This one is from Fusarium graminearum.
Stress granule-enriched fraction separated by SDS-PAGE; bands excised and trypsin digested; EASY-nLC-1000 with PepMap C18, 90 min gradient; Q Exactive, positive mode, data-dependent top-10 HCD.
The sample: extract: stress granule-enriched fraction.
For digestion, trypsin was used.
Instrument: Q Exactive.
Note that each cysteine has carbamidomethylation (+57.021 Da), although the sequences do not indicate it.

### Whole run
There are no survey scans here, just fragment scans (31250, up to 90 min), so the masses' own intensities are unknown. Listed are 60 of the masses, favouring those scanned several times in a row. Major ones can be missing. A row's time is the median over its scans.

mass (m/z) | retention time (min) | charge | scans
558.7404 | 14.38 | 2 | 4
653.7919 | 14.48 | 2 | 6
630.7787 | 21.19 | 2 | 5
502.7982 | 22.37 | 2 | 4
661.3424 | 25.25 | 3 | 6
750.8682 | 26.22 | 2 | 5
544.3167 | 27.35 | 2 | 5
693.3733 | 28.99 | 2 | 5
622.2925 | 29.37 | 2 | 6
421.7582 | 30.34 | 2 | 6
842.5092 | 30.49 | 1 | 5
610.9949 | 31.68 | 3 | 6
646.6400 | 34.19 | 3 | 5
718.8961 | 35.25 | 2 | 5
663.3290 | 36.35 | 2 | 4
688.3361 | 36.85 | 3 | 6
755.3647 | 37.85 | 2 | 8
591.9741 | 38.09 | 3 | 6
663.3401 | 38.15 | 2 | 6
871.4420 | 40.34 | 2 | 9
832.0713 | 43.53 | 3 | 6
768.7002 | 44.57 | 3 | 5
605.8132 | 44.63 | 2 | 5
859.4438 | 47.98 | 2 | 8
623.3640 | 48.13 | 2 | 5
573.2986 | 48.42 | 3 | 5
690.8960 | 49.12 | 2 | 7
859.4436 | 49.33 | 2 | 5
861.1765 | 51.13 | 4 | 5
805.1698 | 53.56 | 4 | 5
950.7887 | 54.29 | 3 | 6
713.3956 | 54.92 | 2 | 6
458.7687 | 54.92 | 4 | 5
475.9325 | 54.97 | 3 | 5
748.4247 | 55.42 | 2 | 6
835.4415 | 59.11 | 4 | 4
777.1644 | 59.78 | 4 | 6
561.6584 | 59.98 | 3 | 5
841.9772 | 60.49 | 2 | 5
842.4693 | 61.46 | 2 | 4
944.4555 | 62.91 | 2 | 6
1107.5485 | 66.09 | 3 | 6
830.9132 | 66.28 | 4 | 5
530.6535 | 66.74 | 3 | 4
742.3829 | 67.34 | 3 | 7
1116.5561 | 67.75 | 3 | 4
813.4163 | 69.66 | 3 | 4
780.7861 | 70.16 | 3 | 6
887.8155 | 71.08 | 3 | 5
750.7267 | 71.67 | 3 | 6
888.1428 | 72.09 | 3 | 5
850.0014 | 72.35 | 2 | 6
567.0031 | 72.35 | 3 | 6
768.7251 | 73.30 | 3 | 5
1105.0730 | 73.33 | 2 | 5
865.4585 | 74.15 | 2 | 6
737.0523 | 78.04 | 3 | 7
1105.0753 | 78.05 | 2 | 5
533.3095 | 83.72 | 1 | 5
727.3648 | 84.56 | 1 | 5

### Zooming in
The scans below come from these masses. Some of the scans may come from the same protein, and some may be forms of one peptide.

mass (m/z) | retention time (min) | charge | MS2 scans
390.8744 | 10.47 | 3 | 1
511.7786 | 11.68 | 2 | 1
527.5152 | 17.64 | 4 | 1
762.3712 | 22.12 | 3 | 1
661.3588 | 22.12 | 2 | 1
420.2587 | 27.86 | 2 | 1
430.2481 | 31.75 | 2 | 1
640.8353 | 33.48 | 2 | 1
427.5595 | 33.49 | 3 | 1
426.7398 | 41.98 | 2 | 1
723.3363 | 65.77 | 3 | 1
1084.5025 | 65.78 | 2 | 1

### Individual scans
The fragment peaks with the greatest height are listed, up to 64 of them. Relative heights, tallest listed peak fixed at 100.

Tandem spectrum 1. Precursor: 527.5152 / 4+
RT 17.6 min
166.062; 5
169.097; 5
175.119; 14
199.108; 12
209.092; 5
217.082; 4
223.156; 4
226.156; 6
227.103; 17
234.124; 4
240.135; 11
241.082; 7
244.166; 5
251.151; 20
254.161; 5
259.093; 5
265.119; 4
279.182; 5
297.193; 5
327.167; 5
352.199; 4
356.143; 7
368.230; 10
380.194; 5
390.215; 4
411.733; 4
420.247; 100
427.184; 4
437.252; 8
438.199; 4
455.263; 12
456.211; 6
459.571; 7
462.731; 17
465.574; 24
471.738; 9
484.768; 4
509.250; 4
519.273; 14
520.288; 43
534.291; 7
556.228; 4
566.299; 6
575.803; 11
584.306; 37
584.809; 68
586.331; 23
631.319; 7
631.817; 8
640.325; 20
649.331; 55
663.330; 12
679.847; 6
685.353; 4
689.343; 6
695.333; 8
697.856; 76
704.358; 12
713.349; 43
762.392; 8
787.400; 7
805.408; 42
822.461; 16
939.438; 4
Match: KPAASEEPEEAEPRPVSQR
Probability: 99%
What each peak is: 175.12 -> y1; 390.22 -> y3; 586.33 -> y5; 420.25 -> y7²⁺; 484.77 -> y8²⁺; 520.29 -> y9²⁺; 584.81 -> y10²⁺; 649.33 -> y11²⁺; 697.86 -> y12²⁺; 465.57 -> y12³⁺; 226.16 -> b2; 297.19 -> b3; 368.23 -> b4; 455.26 -> b5; 584.31 -> b6; 713.35 -> b7; 939.44 -> b9; 822.46 -> y7-NH3; 411.73 -> y7-NH3²⁺; 575.80 -> y10-H2O²⁺; 640.33 -> y11-H2O²⁺; 689.34 -> y12-NH3²⁺; 279.18 -> b3-H2O; 437.25 -> b5-H2O; 566.30 -> b6-H2O; 695.33 -> b7-H2O; 685.35 -> a7; 169.10 -> internal PA; 199.11 -> internal EP-CO; 209.09 -> internal EP-H2O; 217.08 -> internal SE; 227.10 -> internal EP; 240.14 -> internal PAA; 241.08 -> internal EE-H2O; 254.16 -> internal PR; 259.09 -> internal EE; 327.17 -> internal PAAS; 427.18 -> internal PEEA; 456.21 -> internal PAASE; 556.23 -> internal PEEAE

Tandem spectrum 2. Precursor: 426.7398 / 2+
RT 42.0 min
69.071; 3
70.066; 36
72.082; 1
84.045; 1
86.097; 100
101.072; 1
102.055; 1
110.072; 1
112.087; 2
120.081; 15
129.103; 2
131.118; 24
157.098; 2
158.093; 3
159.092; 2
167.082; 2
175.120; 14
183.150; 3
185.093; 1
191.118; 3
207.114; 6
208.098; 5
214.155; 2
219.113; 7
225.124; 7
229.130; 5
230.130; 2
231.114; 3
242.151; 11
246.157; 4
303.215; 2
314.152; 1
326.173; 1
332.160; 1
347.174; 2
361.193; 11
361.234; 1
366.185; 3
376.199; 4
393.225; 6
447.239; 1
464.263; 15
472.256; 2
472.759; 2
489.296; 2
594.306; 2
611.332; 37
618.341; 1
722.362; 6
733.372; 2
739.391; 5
Match: IQFAFAR
Probability: 99%
What each peak is: 175.12 -> y1; 246.16 -> y2; 393.23 -> y3; 464.26 -> y4; 611.33 -> y5; 739.39 -> y6; 242.15 -> b2; 158.09 -> y1-NH3; 229.13 -> y2-NH3; 376.20 -> y3-NH3; 447.24 -> y4-NH3; 594.31 -> y5-NH3; 722.36 -> y6-NH3; 225.12 -> b2-NH3; 214.16 -> a2; 191.12 -> internal FA-CO; 219.11 -> internal FA; 347.17 -> internal QFA; 366.19 -> internal FAF; 84.05 -> imm. Q-NH3; 86.10 -> imm. L/I; 101.07 -> imm. Q; 112.09 -> imm. R-NH3; 120.08 -> imm. F

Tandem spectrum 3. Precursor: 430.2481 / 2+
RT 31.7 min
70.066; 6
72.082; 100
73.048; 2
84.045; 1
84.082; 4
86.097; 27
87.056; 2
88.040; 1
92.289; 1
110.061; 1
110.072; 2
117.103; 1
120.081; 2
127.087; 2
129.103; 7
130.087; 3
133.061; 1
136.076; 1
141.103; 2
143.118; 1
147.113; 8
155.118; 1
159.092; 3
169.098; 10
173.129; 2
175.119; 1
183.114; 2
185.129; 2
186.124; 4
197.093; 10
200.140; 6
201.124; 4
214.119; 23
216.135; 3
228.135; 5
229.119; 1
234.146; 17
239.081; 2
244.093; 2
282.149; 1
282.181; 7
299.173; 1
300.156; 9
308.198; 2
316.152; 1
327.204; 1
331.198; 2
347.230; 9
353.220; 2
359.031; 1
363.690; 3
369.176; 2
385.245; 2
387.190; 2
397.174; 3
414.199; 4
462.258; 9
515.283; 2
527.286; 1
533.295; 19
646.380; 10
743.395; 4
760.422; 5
Match: VNIADLSK
Probability: 99%
What each peak is: 147.11 -> y1; 234.15 -> y2; 347.23 -> y3; 462.26 -> y4; 533.30 -> y5; 646.38 -> y6; 760.42 -> y7; 214.12 -> b2; 327.20 -> b3; 129.10 -> y1-H2O; 130.09 -> y1-NH3; 216.14 -> y2-H2O; 515.28 -> y5-H2O; 743.40 -> y7-NH3; 197.09 -> b2-NH3; 186.12 -> a2; 173.13 -> internal LS-CO; 183.11 -> internal LS-H2O; 185.13 -> internal IA; 200.14 -> internal NI-CO; 201.12 -> internal LS; 228.14 -> internal NI; 229.12 -> internal DL; 299.17 -> internal NIA; 300.16 -> internal IAD; 316.15 -> internal DLS; 387.19 -> internal ADLS; 414.20 -> internal NIAD; 72.08 -> imm. V; 84.08 -> imm. K-NH3; 86.10 -> imm. L/I; 87.06 -> imm. N; 88.04 -> imm. D

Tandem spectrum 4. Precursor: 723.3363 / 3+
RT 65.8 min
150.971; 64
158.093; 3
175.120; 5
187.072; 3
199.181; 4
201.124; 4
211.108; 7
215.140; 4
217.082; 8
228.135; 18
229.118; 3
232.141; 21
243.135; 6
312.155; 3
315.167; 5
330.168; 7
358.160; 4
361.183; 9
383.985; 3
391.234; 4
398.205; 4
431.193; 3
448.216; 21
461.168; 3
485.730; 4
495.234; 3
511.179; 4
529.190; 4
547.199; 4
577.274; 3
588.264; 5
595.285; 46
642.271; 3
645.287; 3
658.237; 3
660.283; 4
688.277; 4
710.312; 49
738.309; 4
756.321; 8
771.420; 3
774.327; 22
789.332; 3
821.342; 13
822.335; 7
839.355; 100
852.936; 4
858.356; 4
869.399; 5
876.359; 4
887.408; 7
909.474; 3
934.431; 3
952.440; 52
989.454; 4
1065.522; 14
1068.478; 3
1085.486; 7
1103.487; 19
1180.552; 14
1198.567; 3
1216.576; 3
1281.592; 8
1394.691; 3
Match: VQSTGDGELTDLIEDFSEGR
Probability: 99%
What each peak is: 175.12 -> y1; 232.14 -> y2; 361.18 -> y3; 448.22 -> y4; 595.29 -> y5; 710.31 -> y6; 839.36 -> y7; 952.44 -> y8; 1065.52 -> y9; 1180.55 -> y10; 1281.59 -> y11; 1394.69 -> y12; 228.14 -> b2; 315.17 -> b3; 588.26 -> b6; 645.29 -> b7; 774.33 -> b8; 887.41 -> b9; 1103.49 -> b11; 1216.58 -> b12; 158.09 -> y1-NH3; 431.19 -> y4-NH3; 577.27 -> y5-H2O; 821.34 -> y7-H2O; 822.34 -> y7-NH3; 934.43 -> y8-H2O; 211.11 -> b2-NH3; 398.21 -> b4-H2O; 756.32 -> b8-H2O; 869.40 -> b9-H2O; 1085.49 -> b11-H2O; 1198.57 -> b12-H2O; 187.07 -> internal GE; 201.12 -> internal DL-CO; 215.14 -> internal LT; 217.08 -> internal TD; 229.12 -> internal DL; 243.14 -> internal EL; 312.16 -> internal LTD-H2O; 330.17 -> internal LTD; 358.16 -> internal IED

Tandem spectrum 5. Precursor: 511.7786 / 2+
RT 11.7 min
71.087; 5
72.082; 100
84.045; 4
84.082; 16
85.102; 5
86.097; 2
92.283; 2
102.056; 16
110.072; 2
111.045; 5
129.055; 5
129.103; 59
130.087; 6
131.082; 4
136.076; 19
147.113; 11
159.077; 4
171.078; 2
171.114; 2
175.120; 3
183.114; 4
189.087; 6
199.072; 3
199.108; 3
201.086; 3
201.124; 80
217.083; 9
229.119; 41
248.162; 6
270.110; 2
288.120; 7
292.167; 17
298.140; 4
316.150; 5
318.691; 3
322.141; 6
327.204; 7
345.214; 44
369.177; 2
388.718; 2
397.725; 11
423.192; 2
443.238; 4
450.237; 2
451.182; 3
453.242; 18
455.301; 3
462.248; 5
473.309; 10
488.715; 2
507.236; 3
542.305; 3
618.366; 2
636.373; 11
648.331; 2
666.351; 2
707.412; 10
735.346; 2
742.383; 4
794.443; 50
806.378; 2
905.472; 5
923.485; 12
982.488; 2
Match: VESAYKPTK
Probability: 99%
What each peak is: 147.11 -> y1; 248.16 -> y2; 345.21 -> y3; 473.31 -> y4; 636.37 -> y5; 318.69 -> y5²⁺; 707.41 -> y6; 794.44 -> y7; 397.73 -> y7²⁺; 923.49 -> y8; 462.25 -> y8²⁺; 229.12 -> b2; 316.15 -> b3; 129.10 -> y1-H2O; 130.09 -> y1-NH3; 327.20 -> y3-H2O; 455.30 -> y4-H2O; 618.37 -> y5-H2O; 388.72 -> y7-H2O²⁺; 905.47 -> y8-H2O; 453.24 -> y8-H2O²⁺; 298.14 -> b3-H2O; 369.18 -> b4-H2O; 201.12 -> a2; 131.08 -> internal SA-CO; 159.08 -> internal SA; 171.11 -> internal PT-CO; 189.09 -> internal ES-CO; 199.07 -> internal ES-H2O; 199.11 -> internal PT; 217.08 -> internal ES; 270.11 -> internal ESA-H2O; 288.12 -> internal ESA; 292.17 -> internal YK; 322.14 -> internal SAY; 450.24 -> internal SAYK; 451.18 -> internal ESAY; 72.08 -> imm. V; 84.05 -> imm. E-H2O; 84.08 -> imm. K-NH3; 102.06 -> imm. E; 136.08 -> imm. Y

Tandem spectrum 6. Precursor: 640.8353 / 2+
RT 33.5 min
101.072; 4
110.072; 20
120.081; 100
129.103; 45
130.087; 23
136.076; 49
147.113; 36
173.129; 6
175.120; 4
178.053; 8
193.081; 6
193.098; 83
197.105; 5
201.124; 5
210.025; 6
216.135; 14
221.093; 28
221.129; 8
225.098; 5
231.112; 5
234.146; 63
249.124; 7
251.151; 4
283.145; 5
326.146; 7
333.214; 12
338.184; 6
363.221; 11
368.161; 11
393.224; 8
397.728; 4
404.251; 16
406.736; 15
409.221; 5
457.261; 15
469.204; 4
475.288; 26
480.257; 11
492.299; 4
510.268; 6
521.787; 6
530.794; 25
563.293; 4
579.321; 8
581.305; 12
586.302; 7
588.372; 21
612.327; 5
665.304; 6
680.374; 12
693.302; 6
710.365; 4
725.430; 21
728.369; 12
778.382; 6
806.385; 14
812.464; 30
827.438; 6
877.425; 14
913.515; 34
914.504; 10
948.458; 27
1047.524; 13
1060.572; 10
Match: GYFTSHLAAVSK
Probability: 99%
What each peak is: 147.11 -> y1; 234.15 -> y2; 333.21 -> y3; 404.25 -> y4; 475.29 -> y5; 588.37 -> y6; 725.43 -> y7; 363.22 -> y7²⁺; 812.46 -> y8; 406.74 -> y8²⁺; 913.52 -> y9; 457.26 -> y9²⁺; 1060.57 -> y10; 530.79 -> y10²⁺; 612.33 -> y11²⁺; 221.09 -> b2; 368.16 -> b3; 469.20 -> b4; 693.30 -> b6; 806.39 -> b7; 877.43 -> b8; 948.46 -> b9; 1047.52 -> b10; 129.10 -> y1-H2O; 130.09 -> y1-NH3; 216.14 -> y2-H2O; 397.73 -> y8-H2O²⁺; 521.79 -> y10-H2O²⁺; 193.10 -> a2; 665.30 -> a6; 197.11 -> internal SH-CO; 221.13 -> internal FT-CO; 225.10 -> internal SH; 231.11 -> internal FT-H2O; 249.12 -> internal FT; 251.15 -> internal HL; 326.15 -> internal TSH; 338.18 -> internal SHL; 393.22 -> internal HLAA; 409.22 -> internal SHLA; 110.07 -> imm. H; 120.08 -> imm. F; 136.08 -> imm. Y

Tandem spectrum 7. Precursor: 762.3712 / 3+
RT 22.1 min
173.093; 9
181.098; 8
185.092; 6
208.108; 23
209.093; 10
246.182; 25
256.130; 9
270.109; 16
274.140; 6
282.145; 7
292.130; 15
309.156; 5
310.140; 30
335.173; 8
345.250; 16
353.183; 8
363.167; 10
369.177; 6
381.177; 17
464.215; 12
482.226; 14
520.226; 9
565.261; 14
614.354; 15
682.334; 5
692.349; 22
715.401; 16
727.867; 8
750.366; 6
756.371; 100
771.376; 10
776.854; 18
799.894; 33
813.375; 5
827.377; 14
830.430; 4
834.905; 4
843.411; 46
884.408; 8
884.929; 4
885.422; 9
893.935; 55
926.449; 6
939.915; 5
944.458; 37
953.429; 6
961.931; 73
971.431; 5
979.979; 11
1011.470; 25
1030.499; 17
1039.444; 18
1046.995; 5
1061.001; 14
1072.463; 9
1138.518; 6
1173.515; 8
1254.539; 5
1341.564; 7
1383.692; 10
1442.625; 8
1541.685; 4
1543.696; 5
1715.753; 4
Match: QPTATTSGSAPANRDDTPGDVVK
Probability: 99%
What each peak is: 246.18 -> y2; 345.25 -> y3; 614.35 -> y6; 715.40 -> y7; 830.43 -> y8; 1383.69 -> y13; 692.35 -> y13²⁺; 727.87 -> y14²⁺; 799.89 -> y16²⁺; 843.41 -> y17²⁺; 893.94 -> y18²⁺; 944.46 -> y19²⁺; 979.98 -> y20²⁺; 1030.50 -> y21²⁺; 834.91 -> y17-NH3²⁺; 884.93 -> y18-H2O²⁺; 885.42 -> y18-NH3²⁺; 208.11 -> b2-H2O; 209.09 -> b2-NH3; 309.16 -> b3-H2O; 310.14 -> b3-NH3; 381.18 -> b4-NH3; 482.23 -> b5-NH3; 813.38 -> b9-H2O; 884.41 -> b10-H2O; 776.85 -> b16-H2O²⁺; 827.38 -> b17-H2O²⁺; 961.93 -> b20-H2O²⁺; 1011.47 -> b21-H2O²⁺; 1061.00 -> b22-H2O²⁺; 756.37 -> precursor-H2O³⁺; 173.09 -> internal TA; 256.13 -> internal SAP; 270.11 -> internal PGD; 274.14 -> internal TAT; 369.18 -> internal PGDV

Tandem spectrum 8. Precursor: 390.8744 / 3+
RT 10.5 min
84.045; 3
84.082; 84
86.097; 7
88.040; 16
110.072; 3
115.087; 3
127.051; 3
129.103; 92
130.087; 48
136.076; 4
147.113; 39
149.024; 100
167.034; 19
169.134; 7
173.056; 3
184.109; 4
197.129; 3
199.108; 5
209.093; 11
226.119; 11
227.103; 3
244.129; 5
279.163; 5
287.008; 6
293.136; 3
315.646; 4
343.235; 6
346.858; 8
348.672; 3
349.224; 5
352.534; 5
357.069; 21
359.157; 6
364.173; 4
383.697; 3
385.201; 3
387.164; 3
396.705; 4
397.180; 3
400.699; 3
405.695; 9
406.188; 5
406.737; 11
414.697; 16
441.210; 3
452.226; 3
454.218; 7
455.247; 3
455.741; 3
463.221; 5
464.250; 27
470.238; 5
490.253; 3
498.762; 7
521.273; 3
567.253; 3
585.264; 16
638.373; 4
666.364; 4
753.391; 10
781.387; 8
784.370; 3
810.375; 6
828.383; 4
Match: DKDDRPTPVK
Probability: 99%
What each peak is: 147.11 -> y1; 343.24 -> y3; 349.22 -> y6²⁺; 406.74 -> y7²⁺; 464.25 -> y8²⁺; 352.53 -> y9³⁺; 244.13 -> b2; 359.16 -> b3; 315.65 -> b5²⁺; 364.17 -> b6²⁺; 828.38 -> b7; 414.70 -> b7²⁺; 463.22 -> b8²⁺; 129.10 -> y1-H2O; 130.09 -> y1-NH3; 455.25 -> y8-H2O²⁺; 455.74 -> y8-NH3²⁺; 226.12 -> b2-H2O; 227.10 -> b2-NH3; 810.38 -> b7-H2O; 405.70 -> b7-H2O²⁺; 406.19 -> b7-NH3²⁺; 454.22 -> b8-H2O²⁺; 88.04 -> a1; 385.20 -> precursor-NH3³⁺; 387.16 -> internal DDR; 470.24 -> internal DRPT; 84.08 -> imm. K-NH3

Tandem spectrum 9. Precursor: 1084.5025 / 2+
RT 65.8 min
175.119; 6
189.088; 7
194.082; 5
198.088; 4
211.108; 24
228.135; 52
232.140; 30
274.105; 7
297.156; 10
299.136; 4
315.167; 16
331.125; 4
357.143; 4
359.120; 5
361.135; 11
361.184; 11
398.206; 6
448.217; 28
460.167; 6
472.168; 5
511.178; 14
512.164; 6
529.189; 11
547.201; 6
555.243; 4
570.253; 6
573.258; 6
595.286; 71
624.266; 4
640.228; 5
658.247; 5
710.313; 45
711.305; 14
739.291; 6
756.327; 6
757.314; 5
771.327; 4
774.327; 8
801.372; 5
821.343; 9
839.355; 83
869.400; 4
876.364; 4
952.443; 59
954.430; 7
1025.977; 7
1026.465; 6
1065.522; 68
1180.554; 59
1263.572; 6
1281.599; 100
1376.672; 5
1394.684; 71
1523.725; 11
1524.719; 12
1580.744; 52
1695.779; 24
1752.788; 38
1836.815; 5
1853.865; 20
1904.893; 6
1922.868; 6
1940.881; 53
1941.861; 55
The same neutral mass as scan 4, at another charge and at about the same time. Shared peaks include that scan's y5, y6, y7, y8, y9, y10, y11 and y12.
Match: VQSTGDGELTDLIEDFSEGR
Probability: 99%
What each peak is: 175.12 -> y1; 232.14 -> y2; 361.18 -> y3; 448.22 -> y4; 595.29 -> y5; 710.31 -> y6; 839.36 -> y7; 952.44 -> y8; 1065.52 -> y9; 1180.55 -> y10; 1281.60 -> y11; 1394.68 -> y12; 1523.73 -> y13; 1580.74 -> y14; 1695.78 -> y15; 1752.79 -> y16; 1940.88 -> y18; 228.14 -> b2; 315.17 -> b3; 774.33 -> b8; 821.34 -> y7-H2O; 1376.67 -> y12-H2O; 1836.82 -> y17-NH3; 1922.87 -> y18-H2O; 1025.98 -> y19-H2O²⁺; 1026.47 -> y19-NH3²⁺; 211.11 -> b2-NH3; 297.16 -> b3-H2O; 398.21 -> b4-H2O; 570.25 -> b6-H2O; 869.40 -> b9-H2O; 189.09 -> internal ST; 274.11 -> internal TGD; 331.13 -> internal TGDG; 359.12 -> internal GDGE; 361.14 -> internal STGD; 1524.72 -> y13+i

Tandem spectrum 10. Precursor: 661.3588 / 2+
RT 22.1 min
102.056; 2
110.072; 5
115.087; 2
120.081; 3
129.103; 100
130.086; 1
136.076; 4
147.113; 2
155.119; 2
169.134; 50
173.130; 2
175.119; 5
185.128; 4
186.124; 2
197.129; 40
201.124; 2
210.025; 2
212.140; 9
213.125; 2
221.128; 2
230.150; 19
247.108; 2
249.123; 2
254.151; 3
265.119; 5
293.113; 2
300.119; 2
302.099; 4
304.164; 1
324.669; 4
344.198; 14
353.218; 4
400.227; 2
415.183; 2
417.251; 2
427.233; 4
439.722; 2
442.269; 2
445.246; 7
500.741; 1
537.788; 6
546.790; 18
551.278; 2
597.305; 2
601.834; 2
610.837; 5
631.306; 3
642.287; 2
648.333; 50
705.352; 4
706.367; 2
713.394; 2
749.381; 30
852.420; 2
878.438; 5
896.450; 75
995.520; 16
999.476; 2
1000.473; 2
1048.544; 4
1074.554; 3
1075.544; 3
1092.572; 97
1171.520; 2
Match: TKPVFTPTTSSR
Probability: 99%
What each peak is: 175.12 -> y1; 551.28 -> y5; 648.33 -> y6; 324.67 -> y6²⁺; 749.38 -> y7; 896.45 -> y8; 995.52 -> y9; 1092.57 -> y10; 546.79 -> y10²⁺; 610.84 -> y11²⁺; 230.15 -> b2; 631.31 -> y6-NH3; 878.44 -> y8-H2O; 439.72 -> y8-H2O²⁺; 1074.55 -> y10-H2O; 1075.54 -> y10-NH3; 537.79 -> y10-H2O²⁺; 601.83 -> y11-H2O²⁺; 212.14 -> b2-H2O; 213.13 -> b2-NH3; 169.13 -> internal PV-CO; 197.13 -> internal PV; 221.13 -> internal FT-CO; 249.12 -> internal FT; 344.20 -> internal PVF; 445.25 -> internal PVFT; 120.08 -> imm. F

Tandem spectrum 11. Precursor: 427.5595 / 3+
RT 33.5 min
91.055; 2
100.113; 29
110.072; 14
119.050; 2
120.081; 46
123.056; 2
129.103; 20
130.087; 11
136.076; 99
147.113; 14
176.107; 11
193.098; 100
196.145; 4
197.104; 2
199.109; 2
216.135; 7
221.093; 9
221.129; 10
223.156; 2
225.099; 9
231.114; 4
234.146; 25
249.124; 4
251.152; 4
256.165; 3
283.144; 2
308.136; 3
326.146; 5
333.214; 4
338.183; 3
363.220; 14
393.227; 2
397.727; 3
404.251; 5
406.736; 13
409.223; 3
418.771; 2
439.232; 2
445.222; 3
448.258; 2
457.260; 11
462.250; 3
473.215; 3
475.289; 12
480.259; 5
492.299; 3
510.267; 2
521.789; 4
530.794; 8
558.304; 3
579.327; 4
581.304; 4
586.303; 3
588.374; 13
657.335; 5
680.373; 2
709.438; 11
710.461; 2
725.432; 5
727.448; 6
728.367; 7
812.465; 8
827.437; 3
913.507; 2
Same neutral mass as scan 6, at another charge and at about the same time. Shared peaks include that scan's y6, y7, y7²⁺, y8, y8²⁺, y9, y9²⁺ and y10²⁺.
Match: GYFTSHLAAVSK
Probability: 99%
What each peak is: 147.11 -> y1; 234.15 -> y2; 333.21 -> y3; 404.25 -> y4; 475.29 -> y5; 588.37 -> y6; 725.43 -> y7; 363.22 -> y7²⁺; 812.47 -> y8; 406.74 -> y8²⁺; 913.51 -> y9; 457.26 -> y9²⁺; 530.79 -> y10²⁺; 221.09 -> b2; 129.10 -> y1-H2O; 130.09 -> y1-NH3; 216.14 -> y2-H2O; 397.73 -> y8-H2O²⁺; 448.26 -> y9-H2O²⁺; 521.79 -> y10-H2O²⁺; 193.10 -> a2; 197.10 -> internal SH-CO; 221.13 -> internal FT-CO; 223.16 -> internal HL-CO; 225.10 -> internal SH; 231.11 -> internal FT-H2O; 249.12 -> internal FT; 251.15 -> internal HL; 256.17 -> internal LAA; 308.14 -> internal TSH-H2O; 326.15 -> internal TSH; 338.18 -> internal SHL; 393.23 -> internal HLAA; 409.22 -> internal SHLA; 439.23 -> internal TSHL; 473.22 -> internal FTSH; 110.07 -> imm. H; 120.08 -> imm. F; 136.08 -> imm. Y

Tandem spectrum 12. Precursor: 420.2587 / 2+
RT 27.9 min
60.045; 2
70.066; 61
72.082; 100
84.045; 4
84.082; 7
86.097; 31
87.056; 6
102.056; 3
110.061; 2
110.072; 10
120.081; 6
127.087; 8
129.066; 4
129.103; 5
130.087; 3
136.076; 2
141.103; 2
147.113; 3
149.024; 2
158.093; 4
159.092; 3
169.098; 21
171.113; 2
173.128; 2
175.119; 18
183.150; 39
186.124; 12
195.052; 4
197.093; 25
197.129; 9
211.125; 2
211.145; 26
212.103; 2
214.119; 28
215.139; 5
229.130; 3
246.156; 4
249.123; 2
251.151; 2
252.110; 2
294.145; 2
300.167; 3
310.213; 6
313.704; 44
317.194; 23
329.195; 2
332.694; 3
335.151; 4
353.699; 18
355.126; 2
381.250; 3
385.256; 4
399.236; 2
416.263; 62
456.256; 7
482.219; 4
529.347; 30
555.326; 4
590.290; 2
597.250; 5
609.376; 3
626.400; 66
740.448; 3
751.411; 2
Match: VNPLVAAR
Probability: 99%
What each peak is: 175.12 -> y1; 246.16 -> y2; 317.19 -> y3; 416.26 -> y4; 529.35 -> y5; 626.40 -> y6; 313.70 -> y6²⁺; 740.45 -> y7; 214.12 -> b2; 158.09 -> y1-NH3; 229.13 -> y2-NH3; 300.17 -> y3-NH3; 399.24 -> y4-NH3; 609.38 -> y6-NH3; 197.09 -> b2-NH3; 294.15 -> b3-NH3; 186.12 -> a2; 171.11 -> internal VA; 183.15 -> internal PL-CO; 211.15 -> internal PL; 212.10 -> internal NP; 310.21 -> internal PLV; 381.25 -> internal PLVA; 70.07 -> imm. P; 72.08 -> imm. V; 86.10 -> imm. L/I; 87.06 -> imm. N

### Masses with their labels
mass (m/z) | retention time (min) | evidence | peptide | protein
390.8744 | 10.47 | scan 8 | DKDDRPTPVK | Uncharacterized protein (A0A2H3FXL6)
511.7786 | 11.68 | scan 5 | VESAYKPTK | Uncharacterized protein (A0A2H3FXL6)
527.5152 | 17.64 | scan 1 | KPAASEEPEEAEPRPVSQR | Uncharacterized protein (A0A2H3FXL6)
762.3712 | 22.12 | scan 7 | QPTATTSGSAPANRDDTPGDVVK | Uncharacterized protein (A0A2H3FXL6)
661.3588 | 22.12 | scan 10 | TKPVFTPTTSSR | Uncharacterized protein (A0A2H3FXL6)
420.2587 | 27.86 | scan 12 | VNPLVAAR | Uncharacterized protein (A0A2H3FXL6)
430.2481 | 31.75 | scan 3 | VNIADLSK | Uncharacterized protein (A0A2H3FXL6)
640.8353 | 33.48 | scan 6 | GYFTSHLAAVSK | Uncharacterized protein (A0A2H3FXL6)
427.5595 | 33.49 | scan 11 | GYFTSHLAAVSK | Uncharacterized protein (A0A2H3FXL6)
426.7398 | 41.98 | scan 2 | IQFAFAR | Uncharacterized protein (A0A2H3FXL6)
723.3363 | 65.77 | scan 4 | VQSTGDGELTDLIEDFSEGR | Uncharacterized protein (A0A2H3FXL6)
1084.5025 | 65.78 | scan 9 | VQSTGDGELTDLIEDFSEGR | Uncharacterized protein (A0A2H3FXL6)

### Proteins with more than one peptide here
- Scans 1, 2, 3, 4, 5, 6, 7, 8, 9, 10, 11 and 12: 10 peptides of Uncharacterized protein (MDCFG202_LOCUS249909, A0A2H3FXL6, Gibberella zeae). These scans cover residues 61-87, 114-125, 177-196, 223-262, 283-292 and 312-330 of its 830 residues.